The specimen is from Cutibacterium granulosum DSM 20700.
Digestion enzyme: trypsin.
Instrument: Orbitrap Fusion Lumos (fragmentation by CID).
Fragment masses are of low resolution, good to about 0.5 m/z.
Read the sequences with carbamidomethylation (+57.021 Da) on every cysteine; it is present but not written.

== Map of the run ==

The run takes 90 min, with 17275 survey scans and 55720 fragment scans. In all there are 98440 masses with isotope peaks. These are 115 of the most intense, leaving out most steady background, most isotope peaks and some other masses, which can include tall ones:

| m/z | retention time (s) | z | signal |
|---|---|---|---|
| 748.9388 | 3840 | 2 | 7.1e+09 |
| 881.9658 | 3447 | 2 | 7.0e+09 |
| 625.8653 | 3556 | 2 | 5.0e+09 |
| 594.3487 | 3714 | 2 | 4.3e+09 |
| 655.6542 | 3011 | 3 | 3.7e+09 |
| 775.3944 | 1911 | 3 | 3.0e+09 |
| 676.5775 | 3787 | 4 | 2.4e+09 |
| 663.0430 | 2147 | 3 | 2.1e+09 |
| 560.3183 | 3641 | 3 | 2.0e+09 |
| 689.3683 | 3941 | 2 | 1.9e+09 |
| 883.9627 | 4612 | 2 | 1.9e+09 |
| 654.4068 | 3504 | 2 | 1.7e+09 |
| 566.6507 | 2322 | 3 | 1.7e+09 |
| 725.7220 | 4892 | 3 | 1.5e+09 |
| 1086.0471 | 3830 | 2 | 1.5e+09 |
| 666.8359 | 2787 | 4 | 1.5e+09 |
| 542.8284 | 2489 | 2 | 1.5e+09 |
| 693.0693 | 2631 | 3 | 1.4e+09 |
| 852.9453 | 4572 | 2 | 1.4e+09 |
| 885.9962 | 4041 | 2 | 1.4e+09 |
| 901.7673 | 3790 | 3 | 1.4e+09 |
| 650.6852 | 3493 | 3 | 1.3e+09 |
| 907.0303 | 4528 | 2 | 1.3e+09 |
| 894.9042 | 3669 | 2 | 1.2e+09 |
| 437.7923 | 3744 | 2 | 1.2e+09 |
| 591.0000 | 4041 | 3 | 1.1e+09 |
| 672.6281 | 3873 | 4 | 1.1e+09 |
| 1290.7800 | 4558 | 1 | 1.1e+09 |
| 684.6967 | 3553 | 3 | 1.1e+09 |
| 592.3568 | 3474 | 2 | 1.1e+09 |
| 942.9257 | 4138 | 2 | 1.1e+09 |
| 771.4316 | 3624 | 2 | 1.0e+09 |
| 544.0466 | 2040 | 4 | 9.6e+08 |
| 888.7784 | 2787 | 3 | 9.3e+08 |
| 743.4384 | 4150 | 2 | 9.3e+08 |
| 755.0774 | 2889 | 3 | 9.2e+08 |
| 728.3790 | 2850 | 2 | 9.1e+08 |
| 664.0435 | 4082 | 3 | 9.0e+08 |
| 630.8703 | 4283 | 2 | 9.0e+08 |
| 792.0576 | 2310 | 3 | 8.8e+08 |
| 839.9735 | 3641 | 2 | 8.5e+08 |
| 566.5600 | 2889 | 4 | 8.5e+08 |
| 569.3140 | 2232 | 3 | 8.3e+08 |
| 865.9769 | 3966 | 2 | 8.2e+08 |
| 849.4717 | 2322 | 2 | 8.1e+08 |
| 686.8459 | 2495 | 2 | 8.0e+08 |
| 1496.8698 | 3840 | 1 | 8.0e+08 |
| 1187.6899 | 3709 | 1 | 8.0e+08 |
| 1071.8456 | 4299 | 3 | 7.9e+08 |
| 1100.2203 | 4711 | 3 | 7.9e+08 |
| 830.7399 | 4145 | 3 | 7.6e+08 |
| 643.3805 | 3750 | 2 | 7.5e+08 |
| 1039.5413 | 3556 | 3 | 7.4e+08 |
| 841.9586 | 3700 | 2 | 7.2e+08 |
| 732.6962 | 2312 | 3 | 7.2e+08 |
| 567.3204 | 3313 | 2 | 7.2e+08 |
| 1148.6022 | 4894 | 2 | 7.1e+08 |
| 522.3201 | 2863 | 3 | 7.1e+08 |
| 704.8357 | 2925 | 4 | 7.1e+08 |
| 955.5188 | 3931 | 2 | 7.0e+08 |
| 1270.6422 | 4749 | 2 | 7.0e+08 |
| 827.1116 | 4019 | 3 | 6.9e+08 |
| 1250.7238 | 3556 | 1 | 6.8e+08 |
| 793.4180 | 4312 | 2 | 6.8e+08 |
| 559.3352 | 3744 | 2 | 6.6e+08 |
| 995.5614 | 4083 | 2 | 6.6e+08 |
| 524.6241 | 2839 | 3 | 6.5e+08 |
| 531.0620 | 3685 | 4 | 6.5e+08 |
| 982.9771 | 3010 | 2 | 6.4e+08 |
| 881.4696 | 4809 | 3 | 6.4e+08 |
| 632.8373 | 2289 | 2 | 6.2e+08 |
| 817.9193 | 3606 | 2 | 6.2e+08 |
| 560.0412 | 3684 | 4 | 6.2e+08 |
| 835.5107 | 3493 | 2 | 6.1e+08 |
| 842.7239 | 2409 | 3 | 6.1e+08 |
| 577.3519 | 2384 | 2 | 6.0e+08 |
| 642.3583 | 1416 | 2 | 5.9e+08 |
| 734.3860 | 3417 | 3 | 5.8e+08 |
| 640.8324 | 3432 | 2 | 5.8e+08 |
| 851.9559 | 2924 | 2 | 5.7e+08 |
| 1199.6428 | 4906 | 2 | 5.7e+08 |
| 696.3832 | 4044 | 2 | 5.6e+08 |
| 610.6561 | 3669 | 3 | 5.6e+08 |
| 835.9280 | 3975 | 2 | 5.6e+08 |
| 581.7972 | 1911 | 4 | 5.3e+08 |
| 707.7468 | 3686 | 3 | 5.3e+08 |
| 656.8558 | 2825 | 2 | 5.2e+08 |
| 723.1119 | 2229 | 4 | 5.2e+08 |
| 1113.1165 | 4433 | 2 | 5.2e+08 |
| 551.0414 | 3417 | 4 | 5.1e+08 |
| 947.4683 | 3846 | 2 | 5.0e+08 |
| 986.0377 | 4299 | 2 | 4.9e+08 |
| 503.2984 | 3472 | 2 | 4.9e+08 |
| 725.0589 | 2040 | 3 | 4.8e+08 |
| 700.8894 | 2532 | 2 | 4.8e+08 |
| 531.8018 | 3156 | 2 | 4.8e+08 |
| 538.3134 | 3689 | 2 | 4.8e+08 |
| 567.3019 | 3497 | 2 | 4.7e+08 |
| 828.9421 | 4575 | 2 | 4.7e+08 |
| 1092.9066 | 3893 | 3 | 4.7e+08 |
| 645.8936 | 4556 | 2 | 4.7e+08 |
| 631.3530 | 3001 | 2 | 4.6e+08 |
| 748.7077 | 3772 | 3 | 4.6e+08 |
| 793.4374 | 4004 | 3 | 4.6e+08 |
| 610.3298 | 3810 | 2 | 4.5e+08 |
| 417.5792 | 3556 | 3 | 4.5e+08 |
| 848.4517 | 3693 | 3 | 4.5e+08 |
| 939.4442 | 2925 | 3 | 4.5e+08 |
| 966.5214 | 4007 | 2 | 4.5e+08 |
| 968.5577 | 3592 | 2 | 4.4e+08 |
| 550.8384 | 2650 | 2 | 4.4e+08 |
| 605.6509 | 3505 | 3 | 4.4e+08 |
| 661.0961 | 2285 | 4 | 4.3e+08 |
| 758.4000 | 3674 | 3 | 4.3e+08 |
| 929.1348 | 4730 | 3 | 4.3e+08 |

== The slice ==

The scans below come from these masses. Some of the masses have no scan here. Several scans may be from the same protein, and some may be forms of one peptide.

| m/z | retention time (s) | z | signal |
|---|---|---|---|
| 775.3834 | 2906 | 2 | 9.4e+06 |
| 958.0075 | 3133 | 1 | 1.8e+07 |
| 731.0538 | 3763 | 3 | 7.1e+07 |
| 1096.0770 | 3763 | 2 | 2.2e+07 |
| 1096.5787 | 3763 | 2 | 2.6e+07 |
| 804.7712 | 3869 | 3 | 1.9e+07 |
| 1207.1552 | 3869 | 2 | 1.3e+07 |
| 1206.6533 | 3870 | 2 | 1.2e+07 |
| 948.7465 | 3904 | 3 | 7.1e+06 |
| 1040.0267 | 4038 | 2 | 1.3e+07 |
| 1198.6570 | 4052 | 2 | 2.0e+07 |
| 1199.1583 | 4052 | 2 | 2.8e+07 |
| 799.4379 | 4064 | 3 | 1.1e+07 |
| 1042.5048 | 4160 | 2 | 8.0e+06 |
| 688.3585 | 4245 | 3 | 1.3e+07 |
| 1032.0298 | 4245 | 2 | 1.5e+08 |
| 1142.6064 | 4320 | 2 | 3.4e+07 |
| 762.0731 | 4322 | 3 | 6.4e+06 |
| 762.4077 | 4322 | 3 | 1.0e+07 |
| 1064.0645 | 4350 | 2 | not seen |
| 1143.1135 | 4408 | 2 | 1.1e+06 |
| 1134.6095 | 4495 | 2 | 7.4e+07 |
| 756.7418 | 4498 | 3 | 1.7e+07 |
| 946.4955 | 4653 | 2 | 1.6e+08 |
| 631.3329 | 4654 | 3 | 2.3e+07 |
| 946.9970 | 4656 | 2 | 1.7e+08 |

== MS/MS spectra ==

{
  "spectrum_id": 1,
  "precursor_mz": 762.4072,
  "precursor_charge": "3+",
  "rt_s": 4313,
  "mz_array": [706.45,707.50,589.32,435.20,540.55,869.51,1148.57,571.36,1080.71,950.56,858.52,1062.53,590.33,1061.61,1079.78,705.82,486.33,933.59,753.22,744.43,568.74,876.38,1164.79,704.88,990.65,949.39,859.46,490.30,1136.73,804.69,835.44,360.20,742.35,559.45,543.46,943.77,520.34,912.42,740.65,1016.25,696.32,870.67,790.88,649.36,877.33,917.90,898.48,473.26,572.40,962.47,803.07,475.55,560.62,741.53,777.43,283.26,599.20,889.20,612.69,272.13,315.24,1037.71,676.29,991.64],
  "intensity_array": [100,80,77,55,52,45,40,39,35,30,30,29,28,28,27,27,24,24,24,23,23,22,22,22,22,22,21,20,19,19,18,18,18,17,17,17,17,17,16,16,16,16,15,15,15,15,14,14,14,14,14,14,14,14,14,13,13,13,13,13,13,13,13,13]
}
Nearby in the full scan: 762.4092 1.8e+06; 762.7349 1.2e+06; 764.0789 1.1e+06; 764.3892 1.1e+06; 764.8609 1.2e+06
Candidate: AGM[Oxidation]TLVSTVGGASGPLYGTLFLR at M+1 99%
Source protein: Dihydroxyacetone kinase (L860_00825, A0A9X5LUN4)
Matched peaks: 435.20 y3, 490.30 b5, 540.55 y9^2+, 571.36 b6-H2O, 572.40 b6-H2O isotope, 589.32 b6, 590.33 b6 isotope, 612.69 y11^2+, 649.36 y5, 676.29 b7 or y13^2+, 704.88 y14^2+, 706.45 y6, 777.43 b8, 858.52 b9-H2O, 859.46 b9-H2O isotope, 869.51 y7, 870.67 y7 isotope, 876.38 b9, 877.33 b9 isotope, 898.48 y18^2+, 933.59 b10, 1061.61 b12 or y9-H2O, 1079.78 y9, 1136.73 y10, 1148.57 b13

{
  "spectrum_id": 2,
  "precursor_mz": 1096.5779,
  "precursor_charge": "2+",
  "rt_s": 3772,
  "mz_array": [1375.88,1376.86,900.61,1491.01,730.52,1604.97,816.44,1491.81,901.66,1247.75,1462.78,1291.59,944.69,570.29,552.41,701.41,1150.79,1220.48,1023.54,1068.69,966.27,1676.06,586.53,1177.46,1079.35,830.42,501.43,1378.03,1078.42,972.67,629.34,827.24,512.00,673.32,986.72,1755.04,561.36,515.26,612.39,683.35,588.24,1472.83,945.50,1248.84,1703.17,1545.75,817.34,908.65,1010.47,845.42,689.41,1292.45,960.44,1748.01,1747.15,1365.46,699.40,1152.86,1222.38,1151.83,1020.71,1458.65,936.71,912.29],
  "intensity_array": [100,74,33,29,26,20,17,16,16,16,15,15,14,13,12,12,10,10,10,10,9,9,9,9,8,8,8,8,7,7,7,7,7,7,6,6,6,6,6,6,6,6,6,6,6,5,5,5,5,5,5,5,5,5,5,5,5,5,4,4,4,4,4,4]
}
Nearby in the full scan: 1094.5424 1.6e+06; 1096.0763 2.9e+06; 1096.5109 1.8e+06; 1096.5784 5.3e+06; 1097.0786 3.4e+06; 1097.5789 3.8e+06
Candidate: GMSAVAALDPQ[Deamidated]SFADTGALLKK 65%; alternatively GMSAVAALDPQSFADTGALLKK at M+1 25%
Deamidation and a 13C precursor both add about 1 Da.
Source protein: Dihydroxyacetone kinase (L860_00825, A0A9X5LUN4)
Matched peaks under the best match: 501.43 y4, 570.29 b7-H2O, 588.24 b7, 612.39 y6-NH3, 629.34 y6, 683.35 b8-H2O, 701.41 b8, 730.52 y7, 816.44 b9, 817.34 b9 isotope, 845.42 y8, 1023.54 b21^2+, 1150.79 y11, 1151.83 y11 isotope, 1376.86 y13, 1378.03 y13 isotope, 1462.78 b15, 1545.75 b16-H2O, 1604.97 y15, 1676.06 y16, 1747.15 y17, 1748.01 y17 isotope

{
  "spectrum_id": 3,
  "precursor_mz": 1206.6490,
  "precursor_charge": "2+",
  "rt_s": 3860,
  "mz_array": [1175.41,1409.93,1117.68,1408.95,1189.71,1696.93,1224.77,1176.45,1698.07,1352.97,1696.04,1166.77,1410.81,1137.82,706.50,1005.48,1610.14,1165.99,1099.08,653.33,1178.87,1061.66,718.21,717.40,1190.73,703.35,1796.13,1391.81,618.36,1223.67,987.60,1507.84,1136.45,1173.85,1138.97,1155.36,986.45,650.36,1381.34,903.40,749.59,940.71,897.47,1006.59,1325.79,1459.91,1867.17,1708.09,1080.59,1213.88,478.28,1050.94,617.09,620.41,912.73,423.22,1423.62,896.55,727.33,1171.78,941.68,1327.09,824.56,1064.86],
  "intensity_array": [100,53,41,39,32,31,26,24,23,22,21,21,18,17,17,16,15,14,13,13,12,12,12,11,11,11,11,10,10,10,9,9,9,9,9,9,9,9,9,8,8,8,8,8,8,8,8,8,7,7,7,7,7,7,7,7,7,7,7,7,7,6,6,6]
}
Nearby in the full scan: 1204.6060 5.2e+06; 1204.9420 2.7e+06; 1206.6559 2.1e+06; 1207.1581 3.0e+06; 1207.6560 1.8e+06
Candidate: KAGM[Oxidation]TLVSTVGGASGPLYGTLFLR 90%
Source protein: Dihydroxyacetone kinase (L860_00825, A0A9X5LUN4)
Matched peaks: 618.36 b6, 706.50 y6, 717.40 b7, 987.60 b10-NH3, 1005.48 y20^2+, 1061.66 b11, 1171.78 b13-H2O, 1189.71 b13, 1190.73 b13 isotope, 1223.67 y11, 1391.81 y14-NH3, 1408.95 y14, 1507.84 y15, 1696.04 y17

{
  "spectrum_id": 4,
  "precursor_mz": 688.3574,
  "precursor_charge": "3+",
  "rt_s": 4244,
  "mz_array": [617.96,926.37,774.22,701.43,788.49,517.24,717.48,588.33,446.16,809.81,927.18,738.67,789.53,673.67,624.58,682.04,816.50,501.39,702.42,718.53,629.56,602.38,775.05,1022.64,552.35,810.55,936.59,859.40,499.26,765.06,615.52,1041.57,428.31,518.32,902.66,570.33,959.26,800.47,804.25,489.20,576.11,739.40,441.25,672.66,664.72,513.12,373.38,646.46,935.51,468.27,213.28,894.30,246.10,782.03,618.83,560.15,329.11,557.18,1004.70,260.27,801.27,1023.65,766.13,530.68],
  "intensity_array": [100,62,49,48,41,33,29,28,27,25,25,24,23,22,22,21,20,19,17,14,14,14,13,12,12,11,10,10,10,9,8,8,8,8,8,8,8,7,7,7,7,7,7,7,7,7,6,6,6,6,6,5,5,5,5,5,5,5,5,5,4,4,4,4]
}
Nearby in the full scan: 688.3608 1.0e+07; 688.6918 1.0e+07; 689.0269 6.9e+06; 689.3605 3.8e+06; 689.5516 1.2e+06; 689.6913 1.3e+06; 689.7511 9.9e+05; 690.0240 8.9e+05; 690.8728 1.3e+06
Candidate: GMSAVAALDPQSFADTGALLK 99%
Source protein: Dihydroxyacetone kinase (L860_00825, A0A9X5LUN4)
Matched peaks: 260.27 y2, 329.11 b4-H2O, 373.38 y3, 428.31 b5-H2O, 446.16 b5, 468.27 y9^2+, 499.26 b6-H2O, 501.39 y5, 517.24 b6, 518.32 b6 isotope, 570.33 b7-H2O, 588.33 b7, 602.38 y6, 615.52 y12-H2O^2+, 624.58 y12^2+, 629.56 b13-H2O^2+, 682.04 y13^2+, 701.43 b8, 702.42 b8 isotope, 717.48 y7, 718.53 y7 isotope, 738.67 y14^2+, 765.06 y15-H2O^2+, 774.22 y15^2+, 782.03 b16^2+, 788.49 y8, 789.53 y8 isotope, 800.47 y16-H2O^2+, 809.81 y16^2+, 810.55 b17^2+, 816.50 b9, 859.40 y17^2+, 902.66 b19^2+, 935.51 y9, 959.26 b20^2+, 1022.64 y10, 1023.65 y10 isotope, 1041.57 b11

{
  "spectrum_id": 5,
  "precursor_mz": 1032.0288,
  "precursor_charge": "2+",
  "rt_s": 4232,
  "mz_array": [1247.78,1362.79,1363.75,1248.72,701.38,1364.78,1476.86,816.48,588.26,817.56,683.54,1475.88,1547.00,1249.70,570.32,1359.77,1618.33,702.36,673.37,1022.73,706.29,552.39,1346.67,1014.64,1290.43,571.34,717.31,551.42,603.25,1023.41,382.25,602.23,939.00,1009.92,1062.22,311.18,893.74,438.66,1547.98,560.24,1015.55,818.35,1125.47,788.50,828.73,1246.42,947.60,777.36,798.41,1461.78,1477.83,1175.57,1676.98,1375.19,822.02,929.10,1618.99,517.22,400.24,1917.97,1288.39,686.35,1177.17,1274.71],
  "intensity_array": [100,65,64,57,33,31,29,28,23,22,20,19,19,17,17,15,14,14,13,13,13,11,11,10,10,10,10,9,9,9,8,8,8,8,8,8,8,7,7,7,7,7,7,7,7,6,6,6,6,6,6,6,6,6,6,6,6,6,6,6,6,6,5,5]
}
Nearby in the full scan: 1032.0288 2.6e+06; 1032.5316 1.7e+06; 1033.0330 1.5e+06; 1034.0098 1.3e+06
Same neutral mass as scan 4, at another charge and at about the same time. The peaks in common include scan 4's b6, b7, b8, b9, y6, y7 and y10.
Candidate: GMSAVAALDPQSFADTGALLK 90%
Source protein: Dihydroxyacetone kinase (L860_00825, A0A9X5LUN4)
Matched peaks: 517.22 b6, 560.24 a7, 570.32 b7-H2O, 588.26 b7, 602.23 y6, 673.37 a8, 683.54 b8-H2O, 701.38 b8, 702.36 b8 isotope, 717.31 y7, 798.41 b9-H2O, 816.48 b9, 929.10 y19-H2O^2+, 1022.73 y10, 1023.41 p-H2O^2+, 1247.78 y12, 1248.72 y12 isotope, 1346.67 b14, 1362.79 y13, 1363.75 y13 isotope, 1461.78 b15, 1475.88 y14, 1547.00 y15, 1547.98 y15 isotope

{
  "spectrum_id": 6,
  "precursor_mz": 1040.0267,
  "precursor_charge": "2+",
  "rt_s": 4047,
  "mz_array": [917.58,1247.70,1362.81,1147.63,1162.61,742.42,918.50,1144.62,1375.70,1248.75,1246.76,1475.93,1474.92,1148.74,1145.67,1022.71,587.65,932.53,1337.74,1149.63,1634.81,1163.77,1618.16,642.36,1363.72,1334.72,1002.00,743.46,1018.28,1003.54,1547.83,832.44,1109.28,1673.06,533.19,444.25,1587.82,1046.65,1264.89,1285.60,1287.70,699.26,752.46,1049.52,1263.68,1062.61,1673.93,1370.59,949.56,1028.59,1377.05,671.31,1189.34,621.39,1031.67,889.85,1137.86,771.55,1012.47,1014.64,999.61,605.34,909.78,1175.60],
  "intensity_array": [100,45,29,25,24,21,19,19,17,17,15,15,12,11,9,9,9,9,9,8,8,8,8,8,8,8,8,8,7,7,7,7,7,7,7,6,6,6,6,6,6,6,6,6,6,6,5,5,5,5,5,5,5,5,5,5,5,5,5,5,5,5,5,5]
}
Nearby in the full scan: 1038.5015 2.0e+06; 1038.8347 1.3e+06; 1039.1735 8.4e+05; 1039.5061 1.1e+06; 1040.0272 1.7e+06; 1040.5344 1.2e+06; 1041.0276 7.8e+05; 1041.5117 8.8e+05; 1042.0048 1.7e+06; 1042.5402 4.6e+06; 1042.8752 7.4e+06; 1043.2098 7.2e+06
Relative to scan 5, the neutral mass is about 16.00 Da heavier. The peaks in common include scan 5's y10, y12 and y14. Shifted by that mass: that scan's b9 to 832.44.
Candidate: GM[Oxidation]SAVAALDPQSFADTGALLK 90%; alternatively YTGGILVEVTEPPAGGMPYK 5%
The evidence is split between these peptides.
Source protein: Dihydroxyacetone kinase (L860_00825, A0A9X5LUN4)
Matched peaks under the best match: 444.25 b5-H2O, 771.55 y8-NH3, 832.44 b9, 917.58 y9-H2O, 918.50 y9-H2O isotope, 1022.71 y10, 1144.62 b12, 1145.67 b12 isotope, 1247.70 y12, 1248.75 y12 isotope, 1362.81 y13 or b14, 1475.93 y14, 1618.16 y16

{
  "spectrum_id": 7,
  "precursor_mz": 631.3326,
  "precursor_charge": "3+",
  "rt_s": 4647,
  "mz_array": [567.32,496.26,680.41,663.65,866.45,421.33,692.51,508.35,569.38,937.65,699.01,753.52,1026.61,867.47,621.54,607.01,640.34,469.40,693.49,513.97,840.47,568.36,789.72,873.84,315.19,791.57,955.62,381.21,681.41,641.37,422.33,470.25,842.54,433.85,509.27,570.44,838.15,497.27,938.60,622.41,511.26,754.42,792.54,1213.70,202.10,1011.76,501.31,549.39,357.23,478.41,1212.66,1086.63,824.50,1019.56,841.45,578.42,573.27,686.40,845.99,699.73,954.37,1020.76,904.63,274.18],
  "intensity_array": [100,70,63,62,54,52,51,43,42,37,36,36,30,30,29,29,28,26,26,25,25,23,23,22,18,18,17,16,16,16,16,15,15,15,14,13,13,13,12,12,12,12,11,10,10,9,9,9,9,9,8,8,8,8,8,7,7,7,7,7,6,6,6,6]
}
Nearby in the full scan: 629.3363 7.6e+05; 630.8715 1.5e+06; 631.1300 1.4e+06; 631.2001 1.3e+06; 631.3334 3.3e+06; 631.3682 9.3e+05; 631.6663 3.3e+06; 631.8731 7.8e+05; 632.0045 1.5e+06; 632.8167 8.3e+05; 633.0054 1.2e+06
Candidate: SNLPVETTLAWLADYAK 99%
Source protein: Dihydroxyacetone kinase (L860_00825, A0A9X5LUN4)
Matched peaks: 202.10 b2, 315.19 b3, 381.21 y3, 433.85 y7^2+, 469.40 y8^2+ or b9-H2O^2+, 478.41 b9^2+, 496.26 y4, 497.27 y4 isotope, 511.26 b5, 513.97 b10^2+, 549.39 y5-H2O, 567.32 y5, 568.36 y5 isotope, 607.01 b11^2+, 640.34 b6, 663.65 b12^2+, 680.41 y6, 681.41 y6 isotope, 699.01 b13^2+, 789.72 y14^2+, 824.50 b8-H2O, 838.15 b15^2+, 842.54 b8, 845.99 y15^2+, 866.45 y7, 867.47 y7 isotope, 937.65 y8, 938.60 y8 isotope, 955.62 b9, 1026.61 b10, 1212.66 b11

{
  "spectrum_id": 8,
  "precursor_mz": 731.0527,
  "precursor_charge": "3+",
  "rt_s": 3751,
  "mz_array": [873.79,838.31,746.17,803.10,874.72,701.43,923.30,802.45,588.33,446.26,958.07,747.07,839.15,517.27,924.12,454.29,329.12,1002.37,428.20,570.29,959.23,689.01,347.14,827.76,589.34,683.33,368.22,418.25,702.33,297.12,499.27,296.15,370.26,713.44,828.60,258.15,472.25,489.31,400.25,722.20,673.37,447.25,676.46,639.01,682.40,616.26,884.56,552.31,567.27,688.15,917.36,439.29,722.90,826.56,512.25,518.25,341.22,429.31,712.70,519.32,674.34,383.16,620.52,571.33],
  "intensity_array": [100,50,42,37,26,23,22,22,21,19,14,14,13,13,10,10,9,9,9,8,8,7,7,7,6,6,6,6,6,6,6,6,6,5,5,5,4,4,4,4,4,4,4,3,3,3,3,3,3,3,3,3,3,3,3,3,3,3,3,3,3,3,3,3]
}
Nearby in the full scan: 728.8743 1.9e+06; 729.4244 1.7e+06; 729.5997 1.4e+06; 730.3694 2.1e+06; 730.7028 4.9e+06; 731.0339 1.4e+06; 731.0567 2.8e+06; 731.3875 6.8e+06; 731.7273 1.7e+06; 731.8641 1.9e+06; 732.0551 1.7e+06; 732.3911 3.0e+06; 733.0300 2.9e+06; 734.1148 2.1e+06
Against scan 4, this peptide measures about 128.09 Da heavier. Recurring here: scan 4's b5, b6, b7 and b8. Moved by the same mass, divided by the ion's charge: scan 4's y13^2+ to 746.17 (y14^2+ here), y14^2+ to 802.45 (y15^2+ here), y15^2+ to 838.31 (y16^2+ here), y16^2+ to 873.79 (y17^2+ here), y17^2+ to 923.30 (y18^2+ here).
Candidate: GMSAVAALDPQSFADTGALLKK 90%
Source protein: Dihydroxyacetone kinase (L860_00825, A0A9X5LUN4)
Matched peaks: 329.12 b4-H2O, 347.14 b4, 428.20 b5-H2O, 429.31 b5-H2O isotope, 446.26 b5, 447.25 b5 isotope, 499.27 b6-H2O, 517.27 b6, 518.25 b6 isotope, 570.29 b7-H2O, 571.33 b7-H2O isotope, 588.33 b7, 589.34 b7 isotope, 701.43 b8, 702.33 b8 isotope, 746.17 y14^2+, 802.45 y15^2+, 838.31 y16^2+, 873.79 y17^2+, 923.30 y18^2+, 1002.37 y20^2+

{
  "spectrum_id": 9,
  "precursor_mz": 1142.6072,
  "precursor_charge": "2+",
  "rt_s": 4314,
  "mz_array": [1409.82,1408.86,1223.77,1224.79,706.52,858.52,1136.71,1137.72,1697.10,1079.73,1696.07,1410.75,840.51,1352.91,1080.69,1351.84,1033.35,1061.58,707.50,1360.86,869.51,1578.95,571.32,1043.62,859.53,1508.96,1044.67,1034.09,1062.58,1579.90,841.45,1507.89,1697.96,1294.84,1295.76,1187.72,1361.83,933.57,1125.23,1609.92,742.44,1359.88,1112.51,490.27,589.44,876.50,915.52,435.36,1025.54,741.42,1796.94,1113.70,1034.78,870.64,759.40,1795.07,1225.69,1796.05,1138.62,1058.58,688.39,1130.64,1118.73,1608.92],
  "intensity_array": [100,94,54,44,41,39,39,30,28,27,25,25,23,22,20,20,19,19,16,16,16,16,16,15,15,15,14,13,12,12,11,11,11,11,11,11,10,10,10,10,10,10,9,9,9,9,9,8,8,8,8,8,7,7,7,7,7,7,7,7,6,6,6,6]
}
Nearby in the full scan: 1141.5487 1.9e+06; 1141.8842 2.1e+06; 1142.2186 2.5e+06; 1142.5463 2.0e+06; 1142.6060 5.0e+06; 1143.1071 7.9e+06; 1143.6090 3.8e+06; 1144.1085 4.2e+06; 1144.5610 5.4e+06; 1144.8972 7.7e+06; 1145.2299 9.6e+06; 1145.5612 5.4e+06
Compared with scan 3, this peptide measures about 128.08 Da lighter. The peaks in common include that scan's y6, y11, y14, y15 and y17. Shifted by that mass: that scan's b6 to 490.27 (b5 here), b7 to 589.44 (b6 here), b11 to 933.57 (b10 here), b13 to 1061.58 (b12 here).
Candidate: AGM[Oxidation]TLVSTVGGASGPLYGTLFLR 99%
Source protein: Dihydroxyacetone kinase (L860_00825, A0A9X5LUN4)
Matched peaks: 435.36 y3, 490.27 b5, 571.32 b6-H2O, 589.44 b6, 688.39 y6-H2O, 706.52 y6, 707.50 y6 isotope, 759.40 b8-H2O, 858.52 b9-H2O, 859.53 b9-H2O isotope, 869.51 y7, 870.64 y7 isotope, 876.50 b9, 915.52 b10-H2O, 933.57 b10, 1043.62 b12-H2O, 1061.58 b12, 1062.58 b12 isotope, 1079.73 y9, 1080.69 y9 isotope, 1118.73 y10-H2O, 1130.64 b13-H2O, 1136.71 y10, 1137.72 y10 isotope, 1187.72 b14-H2O, 1223.77 y11, 1224.79 y11 isotope, 1294.84 y12, 1295.76 y12 isotope, 1351.84 y13, 1408.86 y14, 1409.82 y14 isotope, 1507.89 y15, 1578.95 b17, 1579.90 b17 isotope, 1608.92 y16, 1696.07 y17, 1697.10 y17 isotope, 1795.07 y18, 1796.05 y18 isotope

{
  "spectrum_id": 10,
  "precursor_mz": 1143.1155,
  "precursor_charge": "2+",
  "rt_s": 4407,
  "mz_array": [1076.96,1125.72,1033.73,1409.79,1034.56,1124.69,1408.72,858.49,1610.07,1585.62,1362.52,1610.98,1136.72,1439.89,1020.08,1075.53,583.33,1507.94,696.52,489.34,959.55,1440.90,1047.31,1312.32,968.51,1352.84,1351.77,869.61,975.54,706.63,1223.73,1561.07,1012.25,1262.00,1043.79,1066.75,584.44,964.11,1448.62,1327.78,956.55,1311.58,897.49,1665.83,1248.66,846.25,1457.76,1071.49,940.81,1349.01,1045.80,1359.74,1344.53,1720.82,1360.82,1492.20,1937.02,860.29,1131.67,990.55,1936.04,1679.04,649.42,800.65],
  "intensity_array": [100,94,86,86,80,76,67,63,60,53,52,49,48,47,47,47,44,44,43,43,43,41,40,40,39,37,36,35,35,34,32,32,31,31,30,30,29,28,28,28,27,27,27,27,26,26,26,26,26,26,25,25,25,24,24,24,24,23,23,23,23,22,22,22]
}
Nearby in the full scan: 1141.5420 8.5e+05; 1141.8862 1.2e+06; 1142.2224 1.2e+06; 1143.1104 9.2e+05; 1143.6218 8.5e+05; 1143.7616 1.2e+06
Candidate: AGM[Oxidation]TLVSTVGGASGPLYGTLFLR at M+1 90%
Source protein: Dihydroxyacetone kinase (L860_00825, A0A9X5LUN4)
Matched peaks: 649.42 y5, 706.63 y6, 858.49 b9-H2O, 869.61 y7, 990.55 b11, 1136.72 y10, 1223.73 y11, 1351.77 y13, 1352.84 y13 isotope, 1408.72 y14, 1507.94 y15, 1679.04 y17-NH3

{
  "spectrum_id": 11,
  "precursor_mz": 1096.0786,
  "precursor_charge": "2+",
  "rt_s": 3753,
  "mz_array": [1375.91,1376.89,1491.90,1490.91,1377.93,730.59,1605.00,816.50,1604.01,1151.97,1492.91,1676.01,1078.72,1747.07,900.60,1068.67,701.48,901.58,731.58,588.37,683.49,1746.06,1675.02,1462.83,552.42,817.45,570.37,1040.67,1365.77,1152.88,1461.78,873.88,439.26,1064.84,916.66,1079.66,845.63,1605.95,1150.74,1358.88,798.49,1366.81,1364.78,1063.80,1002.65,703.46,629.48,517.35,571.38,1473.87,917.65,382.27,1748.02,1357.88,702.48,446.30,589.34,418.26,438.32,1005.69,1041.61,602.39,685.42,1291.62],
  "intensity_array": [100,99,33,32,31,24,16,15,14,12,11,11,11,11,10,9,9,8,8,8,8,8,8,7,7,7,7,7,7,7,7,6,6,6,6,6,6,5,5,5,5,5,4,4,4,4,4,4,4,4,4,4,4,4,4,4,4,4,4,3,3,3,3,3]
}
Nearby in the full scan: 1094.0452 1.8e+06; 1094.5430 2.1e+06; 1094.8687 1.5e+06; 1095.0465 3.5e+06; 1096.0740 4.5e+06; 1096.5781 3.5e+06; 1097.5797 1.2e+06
The same neutral mass as scan 8, at another charge and at about the same time. Shared peaks include scan 8's b5, b6, b7 and b8.
Candidate: GMSAVAALDPQSFADTGALLKK 99%
Source protein: Dihydroxyacetone kinase (L860_00825, A0A9X5LUN4)
Matched peaks: 418.26 a5, 446.30 b5, 517.35 b6, 570.37 b7-H2O, 588.37 b7, 589.34 b7 isotope, 629.48 y6, 683.49 b8-H2O, 701.48 b8, 702.48 b8 isotope, 730.59 y7, 731.58 y7 isotope, 798.49 b9-H2O, 816.50 b9, 817.45 b9 isotope, 845.63 y8, 916.66 y9, 917.65 y9 isotope, 1041.61 b11, 1063.80 y10, 1150.74 y11, 1357.88 y13-H2O, 1358.88 y13-NH3, 1375.91 y13, 1376.89 y13 isotope, 1461.78 b15, 1462.83 b15 isotope, 1473.87 y14-NH3, 1490.91 y14, 1491.90 y14 isotope, 1604.01 y15, 1605.00 y15 isotope, 1675.02 y16, 1746.06 y17

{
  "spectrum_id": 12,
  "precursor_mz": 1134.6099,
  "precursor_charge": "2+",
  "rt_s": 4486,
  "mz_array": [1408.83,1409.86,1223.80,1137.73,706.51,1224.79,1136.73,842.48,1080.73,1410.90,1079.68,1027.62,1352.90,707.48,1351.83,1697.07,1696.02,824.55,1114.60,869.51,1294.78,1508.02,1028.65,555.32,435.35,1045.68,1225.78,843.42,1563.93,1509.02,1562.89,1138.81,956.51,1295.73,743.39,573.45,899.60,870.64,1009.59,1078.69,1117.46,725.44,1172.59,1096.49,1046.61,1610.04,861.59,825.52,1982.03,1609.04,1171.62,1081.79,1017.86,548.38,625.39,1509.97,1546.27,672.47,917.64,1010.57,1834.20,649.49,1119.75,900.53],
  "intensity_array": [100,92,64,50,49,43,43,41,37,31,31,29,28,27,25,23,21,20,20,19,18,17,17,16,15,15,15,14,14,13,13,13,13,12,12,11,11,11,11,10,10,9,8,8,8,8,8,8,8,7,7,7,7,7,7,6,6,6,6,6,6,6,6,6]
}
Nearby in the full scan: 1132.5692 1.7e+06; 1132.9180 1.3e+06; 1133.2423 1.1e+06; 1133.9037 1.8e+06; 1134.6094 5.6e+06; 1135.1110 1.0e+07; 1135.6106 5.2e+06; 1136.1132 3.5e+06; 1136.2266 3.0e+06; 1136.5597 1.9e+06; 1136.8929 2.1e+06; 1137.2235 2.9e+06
Relative to scan 9, this peptide measures about 15.99 Da lighter. The peaks in common include scan 9's y10, y11, y12, y13, y14, y15, y16 and y17. Shifted by that mass: that scan's b6 to 573.45, b10 to 917.64, b12 to 1045.68, b17 to 1562.89.
Candidate: AGMTLVSTVGGASGPLYGTLFLR 99%
Source protein: Dihydroxyacetone kinase (L860_00825, A0A9X5LUN4)
Matched peaks: 435.35 y3, 548.38 y4, 555.32 b6-H2O, 573.45 b6, 649.49 y5, 706.51 y6, 707.48 y6 isotope, 743.39 b8-H2O, 842.48 b9-H2O, 843.42 b9-H2O isotope, 869.51 y7, 870.64 y7 isotope, 899.60 b10-H2O, 917.64 b10, 956.51 b11-H2O, 1027.62 b12-H2O, 1028.65 b12-H2O isotope, 1045.68 b12, 1046.61 b12 isotope, 1079.68 y9, 1114.60 b13-H2O, 1119.75 y10-NH3, 1136.73 y10, 1171.62 b14-H2O, 1223.80 y11, 1224.79 y11 isotope, 1294.78 y12, 1295.73 y12 isotope, 1351.83 y13, 1408.83 y14, 1409.86 y14 isotope, 1508.02 y15, 1509.02 y15 isotope, 1562.89 b17, 1563.93 b17 isotope, 1609.04 y16, 1610.04 y16 isotope, 1696.02 y17, 1697.07 y17 isotope, 1834.20 b20

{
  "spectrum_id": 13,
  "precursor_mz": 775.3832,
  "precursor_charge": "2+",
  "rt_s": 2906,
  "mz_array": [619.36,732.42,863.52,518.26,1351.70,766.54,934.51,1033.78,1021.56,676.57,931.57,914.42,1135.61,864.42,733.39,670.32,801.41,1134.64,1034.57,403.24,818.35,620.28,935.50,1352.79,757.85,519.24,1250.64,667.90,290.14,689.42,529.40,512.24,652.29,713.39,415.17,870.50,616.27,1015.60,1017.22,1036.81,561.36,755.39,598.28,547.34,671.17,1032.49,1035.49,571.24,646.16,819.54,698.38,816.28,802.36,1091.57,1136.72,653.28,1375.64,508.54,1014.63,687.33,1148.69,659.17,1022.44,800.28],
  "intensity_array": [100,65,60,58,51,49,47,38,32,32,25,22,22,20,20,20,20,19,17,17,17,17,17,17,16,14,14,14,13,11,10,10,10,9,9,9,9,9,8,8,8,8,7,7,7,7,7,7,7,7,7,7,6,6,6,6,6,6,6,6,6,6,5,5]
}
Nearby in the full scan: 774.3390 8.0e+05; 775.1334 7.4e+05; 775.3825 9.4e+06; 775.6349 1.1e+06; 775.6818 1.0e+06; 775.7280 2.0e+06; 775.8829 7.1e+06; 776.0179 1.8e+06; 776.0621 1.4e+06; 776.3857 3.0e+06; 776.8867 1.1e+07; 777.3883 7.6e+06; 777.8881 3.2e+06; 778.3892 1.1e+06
Candidate: VVTDNSAMLTDLDR 99%
Source protein: Dihydroxyacetone kinase (L860_00825, A0A9X5LUN4)
Matched peaks: 290.14 y2, 403.24 y3, 415.17 b4, 512.24 b5-NH3, 518.26 y4, 519.24 y4 isotope, 529.40 b5, 598.28 b6-H2O, 616.27 b6, 619.36 y5, 620.28 y5 isotope, 670.32 b7-NH3, 671.17 b7-NH3 isotope, 676.57 y12^2+, 687.33 b7, 732.42 y6, 733.39 y6 isotope, 766.54 p-H2O^2+, 800.28 b8-H2O, 801.41 b8-NH3, 802.36 b8-NH3 isotope, 818.35 b8, 819.54 b8 isotope, 863.52 y7, 864.42 y7 isotope, 914.42 b9-NH3, 931.57 b9, 934.51 y8, 935.50 y8 isotope, 1014.63 b10-H2O, 1015.60 b10-NH3, 1021.56 y9, 1022.44 y9 isotope, 1032.49 b10, 1135.61 y10, 1136.72 y10 isotope, 1250.64 y11, 1351.70 y12, 1352.79 y12 isotope, 1375.64 b13

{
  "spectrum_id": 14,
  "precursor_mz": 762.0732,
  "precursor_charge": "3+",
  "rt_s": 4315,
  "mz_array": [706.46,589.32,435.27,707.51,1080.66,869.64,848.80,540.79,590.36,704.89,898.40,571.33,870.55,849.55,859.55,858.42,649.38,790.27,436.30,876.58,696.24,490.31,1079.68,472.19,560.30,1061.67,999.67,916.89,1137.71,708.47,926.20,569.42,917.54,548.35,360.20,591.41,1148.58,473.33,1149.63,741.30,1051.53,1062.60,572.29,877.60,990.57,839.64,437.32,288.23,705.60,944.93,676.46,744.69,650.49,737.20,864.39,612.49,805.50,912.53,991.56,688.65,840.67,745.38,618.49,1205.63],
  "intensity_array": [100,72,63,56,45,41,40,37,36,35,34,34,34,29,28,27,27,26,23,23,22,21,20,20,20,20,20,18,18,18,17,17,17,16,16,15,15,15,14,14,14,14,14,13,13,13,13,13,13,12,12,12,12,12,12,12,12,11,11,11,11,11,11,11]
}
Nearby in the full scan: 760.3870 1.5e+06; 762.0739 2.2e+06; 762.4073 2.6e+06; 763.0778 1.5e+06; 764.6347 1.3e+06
The same neutral mass as scan 9, in a different charge state and at about the same time. Shared peaks include that scan's b5, b6, b9, y3, y6, y7 and y9.
Candidate: AGM[Oxidation]TLVSTVGGASGPLYGTLFLR 99%
Source protein: Dihydroxyacetone kinase (L860_00825, A0A9X5LUN4)
Matched peaks: 288.23 y2, 435.27 y3, 436.30 y3 isotope, 490.31 b5, 548.35 y4, 571.33 b6-H2O, 572.29 b6-H2O isotope, 589.32 b6, 590.36 b6 isotope, 612.49 y11^2+, 649.38 y5, 650.49 y5 isotope, 676.46 b7 or y13^2+, 704.89 y14^2+, 706.46 y6, 707.51 y6 isotope, 790.27 b17^2+, 848.80 y17^2+, 869.64 y7, 876.58 b9, 877.60 b9 isotope, 898.40 y18^2+, 990.57 b11, 1061.67 y9-H2O or b12, 1079.68 y9, 1148.58 b13, 1205.63 b14

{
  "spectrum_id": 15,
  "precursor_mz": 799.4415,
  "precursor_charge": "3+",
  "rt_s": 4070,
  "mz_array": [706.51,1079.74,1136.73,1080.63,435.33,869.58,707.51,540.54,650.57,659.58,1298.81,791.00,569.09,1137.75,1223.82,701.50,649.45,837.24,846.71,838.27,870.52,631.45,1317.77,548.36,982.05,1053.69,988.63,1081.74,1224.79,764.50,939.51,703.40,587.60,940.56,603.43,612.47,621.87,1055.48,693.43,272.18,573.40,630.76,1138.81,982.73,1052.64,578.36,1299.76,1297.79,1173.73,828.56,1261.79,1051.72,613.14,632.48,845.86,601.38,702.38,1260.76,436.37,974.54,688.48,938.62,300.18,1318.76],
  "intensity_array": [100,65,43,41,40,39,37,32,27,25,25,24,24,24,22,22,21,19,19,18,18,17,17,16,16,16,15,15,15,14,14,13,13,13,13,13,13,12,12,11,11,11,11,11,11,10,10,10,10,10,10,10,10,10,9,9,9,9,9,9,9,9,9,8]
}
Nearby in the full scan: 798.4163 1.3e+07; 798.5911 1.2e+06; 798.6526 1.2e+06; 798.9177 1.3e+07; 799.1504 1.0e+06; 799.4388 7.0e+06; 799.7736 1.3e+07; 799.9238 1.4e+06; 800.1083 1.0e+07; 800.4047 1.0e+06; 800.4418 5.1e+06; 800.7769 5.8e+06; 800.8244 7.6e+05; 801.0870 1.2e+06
Compared with scan 3, the neutral mass is about 15.98 Da lighter. The peaks in common include that scan's y6 and y11. Moved by the same mass: that scan's b7 to 701.50, b13 to 1173.73.
Candidate: KAGMTLVSTVGGASGPLYGTLFLR 99%
Source protein: Dihydroxyacetone kinase (L860_00825, A0A9X5LUN4)
Matched peaks: 435.33 y3, 436.37 y3 isotope, 540.54 y9^2+, 548.36 y4, 569.09 y10^2+, 578.36 b13-H2O^2+, 587.60 b13^2+, 612.47 y11^2+, 621.87 b14-H2O^2+, 649.45 y5, 650.57 b15-H2O^2+, 659.58 b15^2+, 688.48 y6-H2O, 701.50 b7, 702.38 b7 isotope, 706.51 y6, 707.51 y6 isotope, 764.50 b17^2+, 837.24 b18-H2O^2+, 869.58 y7, 870.52 y7 isotope, 982.73 y8, 988.63 b10, 1079.74 y9, 1080.63 y9 isotope, 1136.73 y10, 1137.75 y10 isotope, 1173.73 b13, 1223.82 y11, 1224.79 y11 isotope, 1260.76 b14, 1317.77 b15, 1318.76 b15 isotope

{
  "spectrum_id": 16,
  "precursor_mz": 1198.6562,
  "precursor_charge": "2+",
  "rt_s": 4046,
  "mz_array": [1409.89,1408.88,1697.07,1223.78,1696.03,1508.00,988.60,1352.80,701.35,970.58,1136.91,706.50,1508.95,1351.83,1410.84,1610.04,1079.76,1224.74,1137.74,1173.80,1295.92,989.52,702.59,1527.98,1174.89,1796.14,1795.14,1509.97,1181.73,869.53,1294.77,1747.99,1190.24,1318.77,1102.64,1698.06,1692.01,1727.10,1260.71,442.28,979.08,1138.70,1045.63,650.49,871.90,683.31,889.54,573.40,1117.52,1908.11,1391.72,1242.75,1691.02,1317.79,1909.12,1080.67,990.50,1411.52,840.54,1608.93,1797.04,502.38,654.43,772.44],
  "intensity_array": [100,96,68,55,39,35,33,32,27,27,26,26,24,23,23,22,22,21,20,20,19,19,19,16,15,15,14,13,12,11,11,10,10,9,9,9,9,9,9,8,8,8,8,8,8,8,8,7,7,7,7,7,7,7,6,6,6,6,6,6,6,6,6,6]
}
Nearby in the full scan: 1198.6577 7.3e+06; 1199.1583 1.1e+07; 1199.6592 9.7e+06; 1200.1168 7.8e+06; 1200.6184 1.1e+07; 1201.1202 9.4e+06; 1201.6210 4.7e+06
The same neutral mass as scan 15, in a different charge state and at about the same time. The peaks in common include that scan's b13, b14, b15, y6, y7, y9, y10 and y11.
Candidate: KAGMTLVSTVGGASGPLYGTLFLR 99%
Source protein: Dihydroxyacetone kinase (L860_00825, A0A9X5LUN4)
Matched peaks: 650.49 b15-H2O^2+, 706.50 y6, 869.53 y7, 889.54 b9, 970.58 b10-H2O, 988.60 b10, 989.52 b10 isotope, 1045.63 b11, 1079.76 y9, 1080.67 y9 isotope, 1102.64 b12, 1136.91 y10, 1137.74 y10 isotope, 1173.80 b13, 1174.89 b13 isotope, 1223.78 y11, 1224.74 y11 isotope, 1242.75 b14-H2O, 1260.71 b14, 1294.77 y12, 1317.79 b15, 1351.83 y13, 1391.72 y14-NH3, 1408.88 y14, 1409.89 y14 isotope, 1508.00 y15, 1508.95 y15 isotope, 1527.98 b17, 1608.93 y16, 1691.02 b18, 1696.03 y17, 1747.99 b19, 1795.14 y18, 1796.14 y18 isotope, 1908.11 y19, 1909.12 y19 isotope

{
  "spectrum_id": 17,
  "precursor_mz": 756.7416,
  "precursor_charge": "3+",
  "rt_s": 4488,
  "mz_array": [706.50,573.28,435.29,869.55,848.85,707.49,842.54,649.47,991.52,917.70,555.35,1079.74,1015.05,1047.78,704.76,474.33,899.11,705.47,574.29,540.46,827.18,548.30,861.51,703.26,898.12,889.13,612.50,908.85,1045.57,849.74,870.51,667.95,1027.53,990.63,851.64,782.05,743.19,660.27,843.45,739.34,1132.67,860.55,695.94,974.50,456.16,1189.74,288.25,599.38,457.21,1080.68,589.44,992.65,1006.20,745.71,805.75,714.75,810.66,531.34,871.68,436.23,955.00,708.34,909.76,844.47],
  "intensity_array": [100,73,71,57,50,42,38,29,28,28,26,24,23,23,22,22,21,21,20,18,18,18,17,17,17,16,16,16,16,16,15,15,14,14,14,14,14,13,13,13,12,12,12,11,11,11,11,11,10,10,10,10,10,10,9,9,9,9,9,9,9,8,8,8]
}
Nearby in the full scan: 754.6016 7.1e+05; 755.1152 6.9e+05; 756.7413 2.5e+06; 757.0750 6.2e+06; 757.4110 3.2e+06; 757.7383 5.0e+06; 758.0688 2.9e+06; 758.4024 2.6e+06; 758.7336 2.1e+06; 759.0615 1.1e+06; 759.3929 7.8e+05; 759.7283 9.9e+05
Same neutral mass as scan 12, in a different charge state and at about the same time. The peaks in common include that scan's b6, b12, y3, y4, y5, y6, y7 and y9.
Candidate: AGMTLVSTVGGASGPLYGTLFLR 99%
Source protein: Dihydroxyacetone kinase (L860_00825, A0A9X5LUN4)
Matched peaks: 288.25 y2, 435.29 y3, 436.23 y3 isotope, 474.33 b5, 531.34 y4-NH3, 540.46 y9^2+, 548.30 y4, 555.35 b6-H2O, 573.28 b6, 574.29 b6 isotope, 612.50 y11^2+, 649.47 y5, 706.50 y6, 707.49 y6 isotope, 782.05 b17^2+, 810.66 b18^2+, 842.54 b9-H2O, 843.45 b9-H2O isotope, 848.85 y17^2+, 860.55 b9, 869.55 y7, 870.51 y7 isotope, 898.12 y18^2+, 917.70 b20^2+, 974.50 b11, 1027.53 b12-H2O, 1045.57 b12, 1047.78 b22^2+, 1079.74 y9, 1080.68 y9 isotope, 1132.67 b13, 1189.74 b14

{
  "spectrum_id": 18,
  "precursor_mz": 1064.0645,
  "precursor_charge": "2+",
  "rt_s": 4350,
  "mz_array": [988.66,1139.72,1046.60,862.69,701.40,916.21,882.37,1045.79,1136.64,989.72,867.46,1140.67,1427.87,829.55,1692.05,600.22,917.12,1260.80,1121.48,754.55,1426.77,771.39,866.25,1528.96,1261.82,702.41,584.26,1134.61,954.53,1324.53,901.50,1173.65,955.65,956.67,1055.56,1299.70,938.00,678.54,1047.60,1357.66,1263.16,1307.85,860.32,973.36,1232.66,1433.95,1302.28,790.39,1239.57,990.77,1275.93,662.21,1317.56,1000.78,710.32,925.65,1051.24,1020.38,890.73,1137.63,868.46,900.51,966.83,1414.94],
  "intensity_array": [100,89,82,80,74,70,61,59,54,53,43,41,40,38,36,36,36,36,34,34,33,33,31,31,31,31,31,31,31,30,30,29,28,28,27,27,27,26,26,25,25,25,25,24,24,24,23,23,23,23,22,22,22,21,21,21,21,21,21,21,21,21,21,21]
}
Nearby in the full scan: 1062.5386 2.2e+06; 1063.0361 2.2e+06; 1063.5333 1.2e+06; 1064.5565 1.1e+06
Relative to scan 16, this peptide measures about 269.18 Da lighter. The peaks in common include that scan's b10, b11, b13, b14 and b15. Moved by the same mass: scan 16's y7 to 600.22 (y5 here), y10 to 867.46 (y8 here), y11 to 954.53 (y9 here), y14 to 1139.72 (y12 here), y17 to 1426.77 (y15 here).
Candidate: KAGMTLVSTVGGASGPLYGTLF 90%
Source protein: Dihydroxyacetone kinase (L860_00825, A0A9X5LUN4)
Matched peaks: 600.22 y5, 701.40 b7, 702.41 b7 isotope, 771.39 b8-NH3, 867.46 y8, 868.46 y8 isotope, 954.53 y9, 988.66 b10, 989.72 b10 isotope, 1045.79 b11, 1139.72 y12, 1140.67 y12 isotope, 1173.65 b13, 1260.80 b14, 1261.82 b14 isotope, 1299.70 b15-H2O, 1317.56 b15, 1414.94 b16, 1426.77 y15

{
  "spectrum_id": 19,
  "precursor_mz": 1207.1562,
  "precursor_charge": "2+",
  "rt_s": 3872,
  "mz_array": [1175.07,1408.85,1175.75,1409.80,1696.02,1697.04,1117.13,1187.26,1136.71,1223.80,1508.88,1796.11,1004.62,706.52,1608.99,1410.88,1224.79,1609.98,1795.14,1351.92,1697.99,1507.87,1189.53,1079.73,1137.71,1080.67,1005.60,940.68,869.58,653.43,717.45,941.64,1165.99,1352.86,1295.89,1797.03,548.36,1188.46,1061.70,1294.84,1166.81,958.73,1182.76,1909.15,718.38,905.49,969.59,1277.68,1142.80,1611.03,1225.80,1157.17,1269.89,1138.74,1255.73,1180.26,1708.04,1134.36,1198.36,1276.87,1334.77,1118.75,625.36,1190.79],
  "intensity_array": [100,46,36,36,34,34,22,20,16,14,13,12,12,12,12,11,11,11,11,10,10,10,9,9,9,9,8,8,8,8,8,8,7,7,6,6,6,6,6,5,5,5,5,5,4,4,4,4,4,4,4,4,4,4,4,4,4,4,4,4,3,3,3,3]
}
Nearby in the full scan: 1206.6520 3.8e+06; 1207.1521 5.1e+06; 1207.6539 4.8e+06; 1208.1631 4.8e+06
Candidate: KAGM[Oxidation]TLVSTVGGASGPLYGTLFLR at M+1 99%
Source protein: Dihydroxyacetone kinase (L860_00825, A0A9X5LUN4)
Matched peaks: 548.36 y4, 706.52 y6, 717.45 b7, 718.38 b7 isotope, 869.58 y7, 905.49 b9, 1004.62 b10, 1005.60 b10 isotope, 1079.73 y9, 1136.71 y10, 1137.71 y10 isotope, 1142.80 y23^2+, 1223.80 y11, 1224.79 y11 isotope, 1277.68 y12-NH3, 1294.84 y12, 1334.77 y13-NH3, 1351.92 y13, 1352.86 y13 isotope, 1408.85 y14, 1409.80 y14 isotope, 1507.87 y15, 1608.99 y16, 1609.98 y16 isotope, 1696.02 y17, 1697.04 y17 isotope, 1795.14 y18, 1796.11 y18 isotope

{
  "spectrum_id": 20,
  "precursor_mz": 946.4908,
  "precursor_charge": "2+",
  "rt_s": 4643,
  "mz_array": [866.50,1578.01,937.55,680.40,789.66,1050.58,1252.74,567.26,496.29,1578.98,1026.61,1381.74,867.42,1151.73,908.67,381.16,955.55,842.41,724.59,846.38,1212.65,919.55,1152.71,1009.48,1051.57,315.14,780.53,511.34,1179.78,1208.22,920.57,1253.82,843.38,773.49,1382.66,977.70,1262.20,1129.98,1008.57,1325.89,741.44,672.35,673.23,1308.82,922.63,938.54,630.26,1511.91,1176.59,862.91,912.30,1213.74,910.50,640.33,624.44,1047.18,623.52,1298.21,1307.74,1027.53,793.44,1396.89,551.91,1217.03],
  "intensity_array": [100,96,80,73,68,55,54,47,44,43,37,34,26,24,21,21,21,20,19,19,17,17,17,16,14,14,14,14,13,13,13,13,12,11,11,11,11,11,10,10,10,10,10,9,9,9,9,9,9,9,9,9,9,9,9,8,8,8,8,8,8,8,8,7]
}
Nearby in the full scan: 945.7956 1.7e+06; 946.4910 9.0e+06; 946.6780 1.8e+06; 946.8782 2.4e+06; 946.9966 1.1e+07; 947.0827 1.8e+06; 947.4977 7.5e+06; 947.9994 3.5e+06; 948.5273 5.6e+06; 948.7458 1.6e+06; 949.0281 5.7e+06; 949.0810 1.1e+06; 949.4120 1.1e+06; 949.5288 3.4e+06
Same neutral mass as scan 7, at another charge and at about the same time. Recurring here: scan 7's b10, b11, y3, y4, y5, y6, y7 and y14^2+.
Candidate: SNLPVETTLAWLADYAK 90%
Source protein: Dihydroxyacetone kinase (L860_00825, A0A9X5LUN4)
Matched peaks: 315.14 b3, 381.16 y3, 496.29 y4, 511.34 b5, 567.26 y5, 640.33 b6, 680.40 y6, 741.44 b7, 789.66 y14^2+, 842.41 b8, 843.38 b8 isotope, 866.50 y7, 867.42 y7 isotope, 919.55 y8-H2O, 955.55 b9, 1008.57 b10-H2O, 1009.48 b10-NH3, 1026.61 b10, 1027.53 b10 isotope, 1050.58 y9, 1051.57 y9 isotope, 1151.73 y10, 1152.71 y10 isotope, 1212.65 b11, 1213.74 b11 isotope, 1252.74 y11, 1253.82 y11 isotope, 1307.74 b12-H2O, 1308.82 b12-NH3, 1325.89 b12, 1381.74 y12, 1382.66 y12 isotope, 1396.89 b13, 1511.91 b14, 1578.01 y14, 1578.98 y14 isotope

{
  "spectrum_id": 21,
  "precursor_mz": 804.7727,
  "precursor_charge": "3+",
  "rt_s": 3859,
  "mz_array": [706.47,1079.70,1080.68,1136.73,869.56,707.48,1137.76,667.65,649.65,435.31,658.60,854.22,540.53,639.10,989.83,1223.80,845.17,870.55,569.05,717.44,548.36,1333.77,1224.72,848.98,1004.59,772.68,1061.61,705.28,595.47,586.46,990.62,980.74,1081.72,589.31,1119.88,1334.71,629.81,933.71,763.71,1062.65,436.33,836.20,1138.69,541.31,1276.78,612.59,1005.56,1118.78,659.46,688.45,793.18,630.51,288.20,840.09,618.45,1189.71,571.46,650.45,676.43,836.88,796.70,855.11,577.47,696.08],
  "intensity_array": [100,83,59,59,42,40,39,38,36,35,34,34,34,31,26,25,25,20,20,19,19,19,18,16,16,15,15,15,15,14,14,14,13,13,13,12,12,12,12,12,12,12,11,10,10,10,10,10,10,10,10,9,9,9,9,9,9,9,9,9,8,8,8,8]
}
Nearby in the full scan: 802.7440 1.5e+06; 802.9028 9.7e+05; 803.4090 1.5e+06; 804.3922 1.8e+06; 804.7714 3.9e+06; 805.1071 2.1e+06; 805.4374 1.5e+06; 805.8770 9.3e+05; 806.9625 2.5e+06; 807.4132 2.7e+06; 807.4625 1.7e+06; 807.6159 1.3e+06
Same neutral mass as scan 3, in a different charge state and at about the same time. Shared peaks include scan 3's b6, b7, b11, b13, y6 and y11.
Candidate: KAGM[Oxidation]TLVSTVGGASGPLYGTLFLR 99%
Source protein: Dihydroxyacetone kinase (L860_00825, A0A9X5LUN4)
Matched peaks: 288.20 y2, 435.31 y3, 436.33 y3 isotope, 540.53 y9^2+, 548.36 y4, 569.05 y10^2+, 586.46 b13-H2O^2+, 595.47 b13^2+, 612.59 y11^2+, 618.45 b6, 639.10 b14^2+, 649.65 y5, 658.60 b15-H2O^2+, 667.65 b15^2+, 676.43 y13^2+, 688.45 y6-H2O, 696.08 y14-H2O^2+, 705.28 y14^2+, 706.47 y6, 707.48 y6 isotope, 717.44 b7, 763.71 b17-H2O^2+, 772.68 b17^2+, 845.17 b18-H2O^2+, 854.22 b18^2+, 869.56 y7, 870.55 y7 isotope, 980.74 b21-H2O^2+, 989.83 b21^2+, 1004.59 b10, 1005.56 b10 isotope, 1061.61 b11, 1079.70 y9, 1080.68 y9 isotope, 1118.78 b12 or y10-H2O, 1119.88 b23^2+, 1136.73 y10, 1137.76 y10 isotope, 1189.71 b13, 1223.80 y11, 1224.72 y11 isotope, 1276.78 b14 or y12-H2O, 1333.77 b15, 1334.71 b15 isotope

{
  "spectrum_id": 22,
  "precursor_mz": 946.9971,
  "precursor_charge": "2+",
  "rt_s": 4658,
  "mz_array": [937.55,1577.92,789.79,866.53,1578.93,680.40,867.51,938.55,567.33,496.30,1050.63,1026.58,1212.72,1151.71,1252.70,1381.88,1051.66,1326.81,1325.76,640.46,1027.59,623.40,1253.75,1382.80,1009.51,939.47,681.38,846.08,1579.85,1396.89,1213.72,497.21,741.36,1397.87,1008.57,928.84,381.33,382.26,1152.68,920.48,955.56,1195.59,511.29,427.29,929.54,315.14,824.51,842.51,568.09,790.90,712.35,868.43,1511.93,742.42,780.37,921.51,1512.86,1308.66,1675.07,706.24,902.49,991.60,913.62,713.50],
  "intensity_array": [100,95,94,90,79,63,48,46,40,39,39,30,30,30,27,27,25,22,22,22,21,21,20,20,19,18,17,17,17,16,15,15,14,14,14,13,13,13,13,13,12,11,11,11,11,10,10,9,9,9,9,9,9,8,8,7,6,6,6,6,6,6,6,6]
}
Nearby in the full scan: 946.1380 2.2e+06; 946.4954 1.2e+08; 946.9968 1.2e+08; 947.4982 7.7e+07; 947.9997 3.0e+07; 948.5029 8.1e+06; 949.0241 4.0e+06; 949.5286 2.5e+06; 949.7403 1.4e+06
Candidate: SNLPVETTLAWLADYAK at M+1 99%
Source protein: Dihydroxyacetone kinase (L860_00825, A0A9X5LUN4)
Matched peaks: 315.14 b3, 381.33 y3, 496.30 y4, 497.21 y4 isotope, 511.29 b5, 567.33 y5, 623.40 b6-NH3, 640.46 b6, 680.40 y6, 681.38 y6 isotope, 741.36 b7, 742.42 b7 isotope, 780.37 y14-H2O^2+, 789.79 y14^2+, 824.51 b8-H2O, 842.51 b8, 846.08 y15^2+, 866.53 y7, 867.51 y7 isotope, 920.48 y8-NH3, 921.51 y8-NH3 isotope, 955.56 b9, 1008.57 b10-H2O, 1009.51 b10-NH3, 1026.58 b10, 1027.59 b10 isotope, 1050.63 y9, 1051.66 y9 isotope, 1151.71 y10, 1152.68 y10 isotope, 1195.59 b11-NH3, 1212.72 b11, 1213.72 b11 isotope, 1252.70 y11, 1253.75 y11 isotope, 1308.66 b12-NH3, 1325.76 b12, 1326.81 b12 isotope, 1381.88 y12, 1382.80 y12 isotope, 1396.89 b13, 1397.87 b13 isotope, 1511.93 b14, 1512.86 b14 isotope, 1577.92 y14, 1578.93 y14 isotope, 1675.07 b15

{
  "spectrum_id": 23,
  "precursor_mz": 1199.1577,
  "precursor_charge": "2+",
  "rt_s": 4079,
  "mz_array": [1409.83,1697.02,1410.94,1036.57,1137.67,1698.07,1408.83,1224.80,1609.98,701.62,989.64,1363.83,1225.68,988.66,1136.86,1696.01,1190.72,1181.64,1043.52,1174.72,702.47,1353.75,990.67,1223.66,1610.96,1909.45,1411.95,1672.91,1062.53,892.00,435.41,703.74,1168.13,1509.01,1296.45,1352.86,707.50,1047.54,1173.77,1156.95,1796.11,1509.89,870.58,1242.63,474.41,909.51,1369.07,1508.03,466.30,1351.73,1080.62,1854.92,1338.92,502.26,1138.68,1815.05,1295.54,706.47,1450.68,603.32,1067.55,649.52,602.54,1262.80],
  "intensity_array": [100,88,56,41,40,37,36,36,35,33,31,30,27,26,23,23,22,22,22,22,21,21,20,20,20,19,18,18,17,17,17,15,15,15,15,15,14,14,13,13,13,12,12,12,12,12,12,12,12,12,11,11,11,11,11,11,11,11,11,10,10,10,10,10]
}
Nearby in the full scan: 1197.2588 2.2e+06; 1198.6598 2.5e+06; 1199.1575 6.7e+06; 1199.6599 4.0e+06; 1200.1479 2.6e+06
Candidate: KAGMTLVSTVGGASGPLYGTLFLR at M+1 90%
Source protein: Dihydroxyacetone kinase (L860_00825, A0A9X5LUN4)
Matched peaks: 435.41 y3, 602.54 b6, 649.52 y5, 701.62 b7, 706.47 y6, 988.66 b10, 1136.86 y10, 1173.77 b13, 1223.66 y11, 1242.63 b14-H2O, 1351.73 y13, 1408.83 y14, 1508.03 y15, 1672.91 b18-H2O, 1696.01 y17

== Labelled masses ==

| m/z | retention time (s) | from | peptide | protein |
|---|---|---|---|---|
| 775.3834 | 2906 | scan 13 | VVTDNSAMLTDLDR | Dihydroxyacetone kinase (A0A9X5LUN4) |
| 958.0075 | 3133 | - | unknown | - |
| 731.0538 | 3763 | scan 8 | GMSAVAALDPQSFADTGALLKK | Dihydroxyacetone kinase (A0A9X5LUN4) |
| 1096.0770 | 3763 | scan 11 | GMSAVAALDPQSFADTGALLKK | Dihydroxyacetone kinase (A0A9X5LUN4) |
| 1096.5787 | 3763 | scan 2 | GMSAVAALDPQ[Deamidated]SFADTGALLKK (uncertain) | Dihydroxyacetone kinase (A0A9X5LUN4) |
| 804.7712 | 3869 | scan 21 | KAGM[Oxidation]TLVSTVGGASGPLYGTLFLR | Dihydroxyacetone kinase (A0A9X5LUN4) |
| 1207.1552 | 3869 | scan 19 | KAGM[Oxidation]TLVSTVGGASGPLYGTLFLR at M+1 | Dihydroxyacetone kinase (A0A9X5LUN4) |
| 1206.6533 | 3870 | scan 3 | KAGM[Oxidation]TLVSTVGGASGPLYGTLFLR | Dihydroxyacetone kinase (A0A9X5LUN4) |
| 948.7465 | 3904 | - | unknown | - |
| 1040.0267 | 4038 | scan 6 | GM[Oxidation]SAVAALDPQSFADTGALLK | Dihydroxyacetone kinase (A0A9X5LUN4) |
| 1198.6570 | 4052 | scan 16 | KAGMTLVSTVGGASGPLYGTLFLR | Dihydroxyacetone kinase (A0A9X5LUN4) |
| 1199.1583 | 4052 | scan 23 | KAGMTLVSTVGGASGPLYGTLFLR at M+1 | Dihydroxyacetone kinase (A0A9X5LUN4) |
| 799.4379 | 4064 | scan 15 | KAGMTLVSTVGGASGPLYGTLFLR | Dihydroxyacetone kinase (A0A9X5LUN4) |
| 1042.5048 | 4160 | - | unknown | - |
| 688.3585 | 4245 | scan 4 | GMSAVAALDPQSFADTGALLK | Dihydroxyacetone kinase (A0A9X5LUN4) |
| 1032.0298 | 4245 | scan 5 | GMSAVAALDPQSFADTGALLK | Dihydroxyacetone kinase (A0A9X5LUN4) |
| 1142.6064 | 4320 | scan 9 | AGM[Oxidation]TLVSTVGGASGPLYGTLFLR | Dihydroxyacetone kinase (A0A9X5LUN4) |
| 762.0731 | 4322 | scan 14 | AGM[Oxidation]TLVSTVGGASGPLYGTLFLR | Dihydroxyacetone kinase (A0A9X5LUN4) |
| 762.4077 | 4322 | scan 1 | AGM[Oxidation]TLVSTVGGASGPLYGTLFLR at M+1 | Dihydroxyacetone kinase (A0A9X5LUN4) |
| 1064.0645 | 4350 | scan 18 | KAGMTLVSTVGGASGPLYGTLF | Dihydroxyacetone kinase (A0A9X5LUN4) |
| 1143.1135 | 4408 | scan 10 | AGM[Oxidation]TLVSTVGGASGPLYGTLFLR at M+1 | Dihydroxyacetone kinase (A0A9X5LUN4) |
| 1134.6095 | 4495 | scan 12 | AGMTLVSTVGGASGPLYGTLFLR | Dihydroxyacetone kinase (A0A9X5LUN4) |
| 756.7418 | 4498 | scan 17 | AGMTLVSTVGGASGPLYGTLFLR | Dihydroxyacetone kinase (A0A9X5LUN4) |
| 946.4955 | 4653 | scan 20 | SNLPVETTLAWLADYAK | Dihydroxyacetone kinase (A0A9X5LUN4) |
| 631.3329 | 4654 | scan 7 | SNLPVETTLAWLADYAK | Dihydroxyacetone kinase (A0A9X5LUN4) |
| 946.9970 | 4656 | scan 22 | SNLPVETTLAWLADYAK at M+1 | Dihydroxyacetone kinase (A0A9X5LUN4) |

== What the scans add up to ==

- Scans 1, 2, 3, 4, 5, 6, 7, 8, 9, 10, 11, 12, 13, 14, 15, 16, 17, 18, 19, 20, 21, 22 and 23: 7 peptides of Dihydroxyacetone kinase (L860_00825, A0A9X5LUN4). These scans cover residues 6-36 and 50-94 of its 216 residues.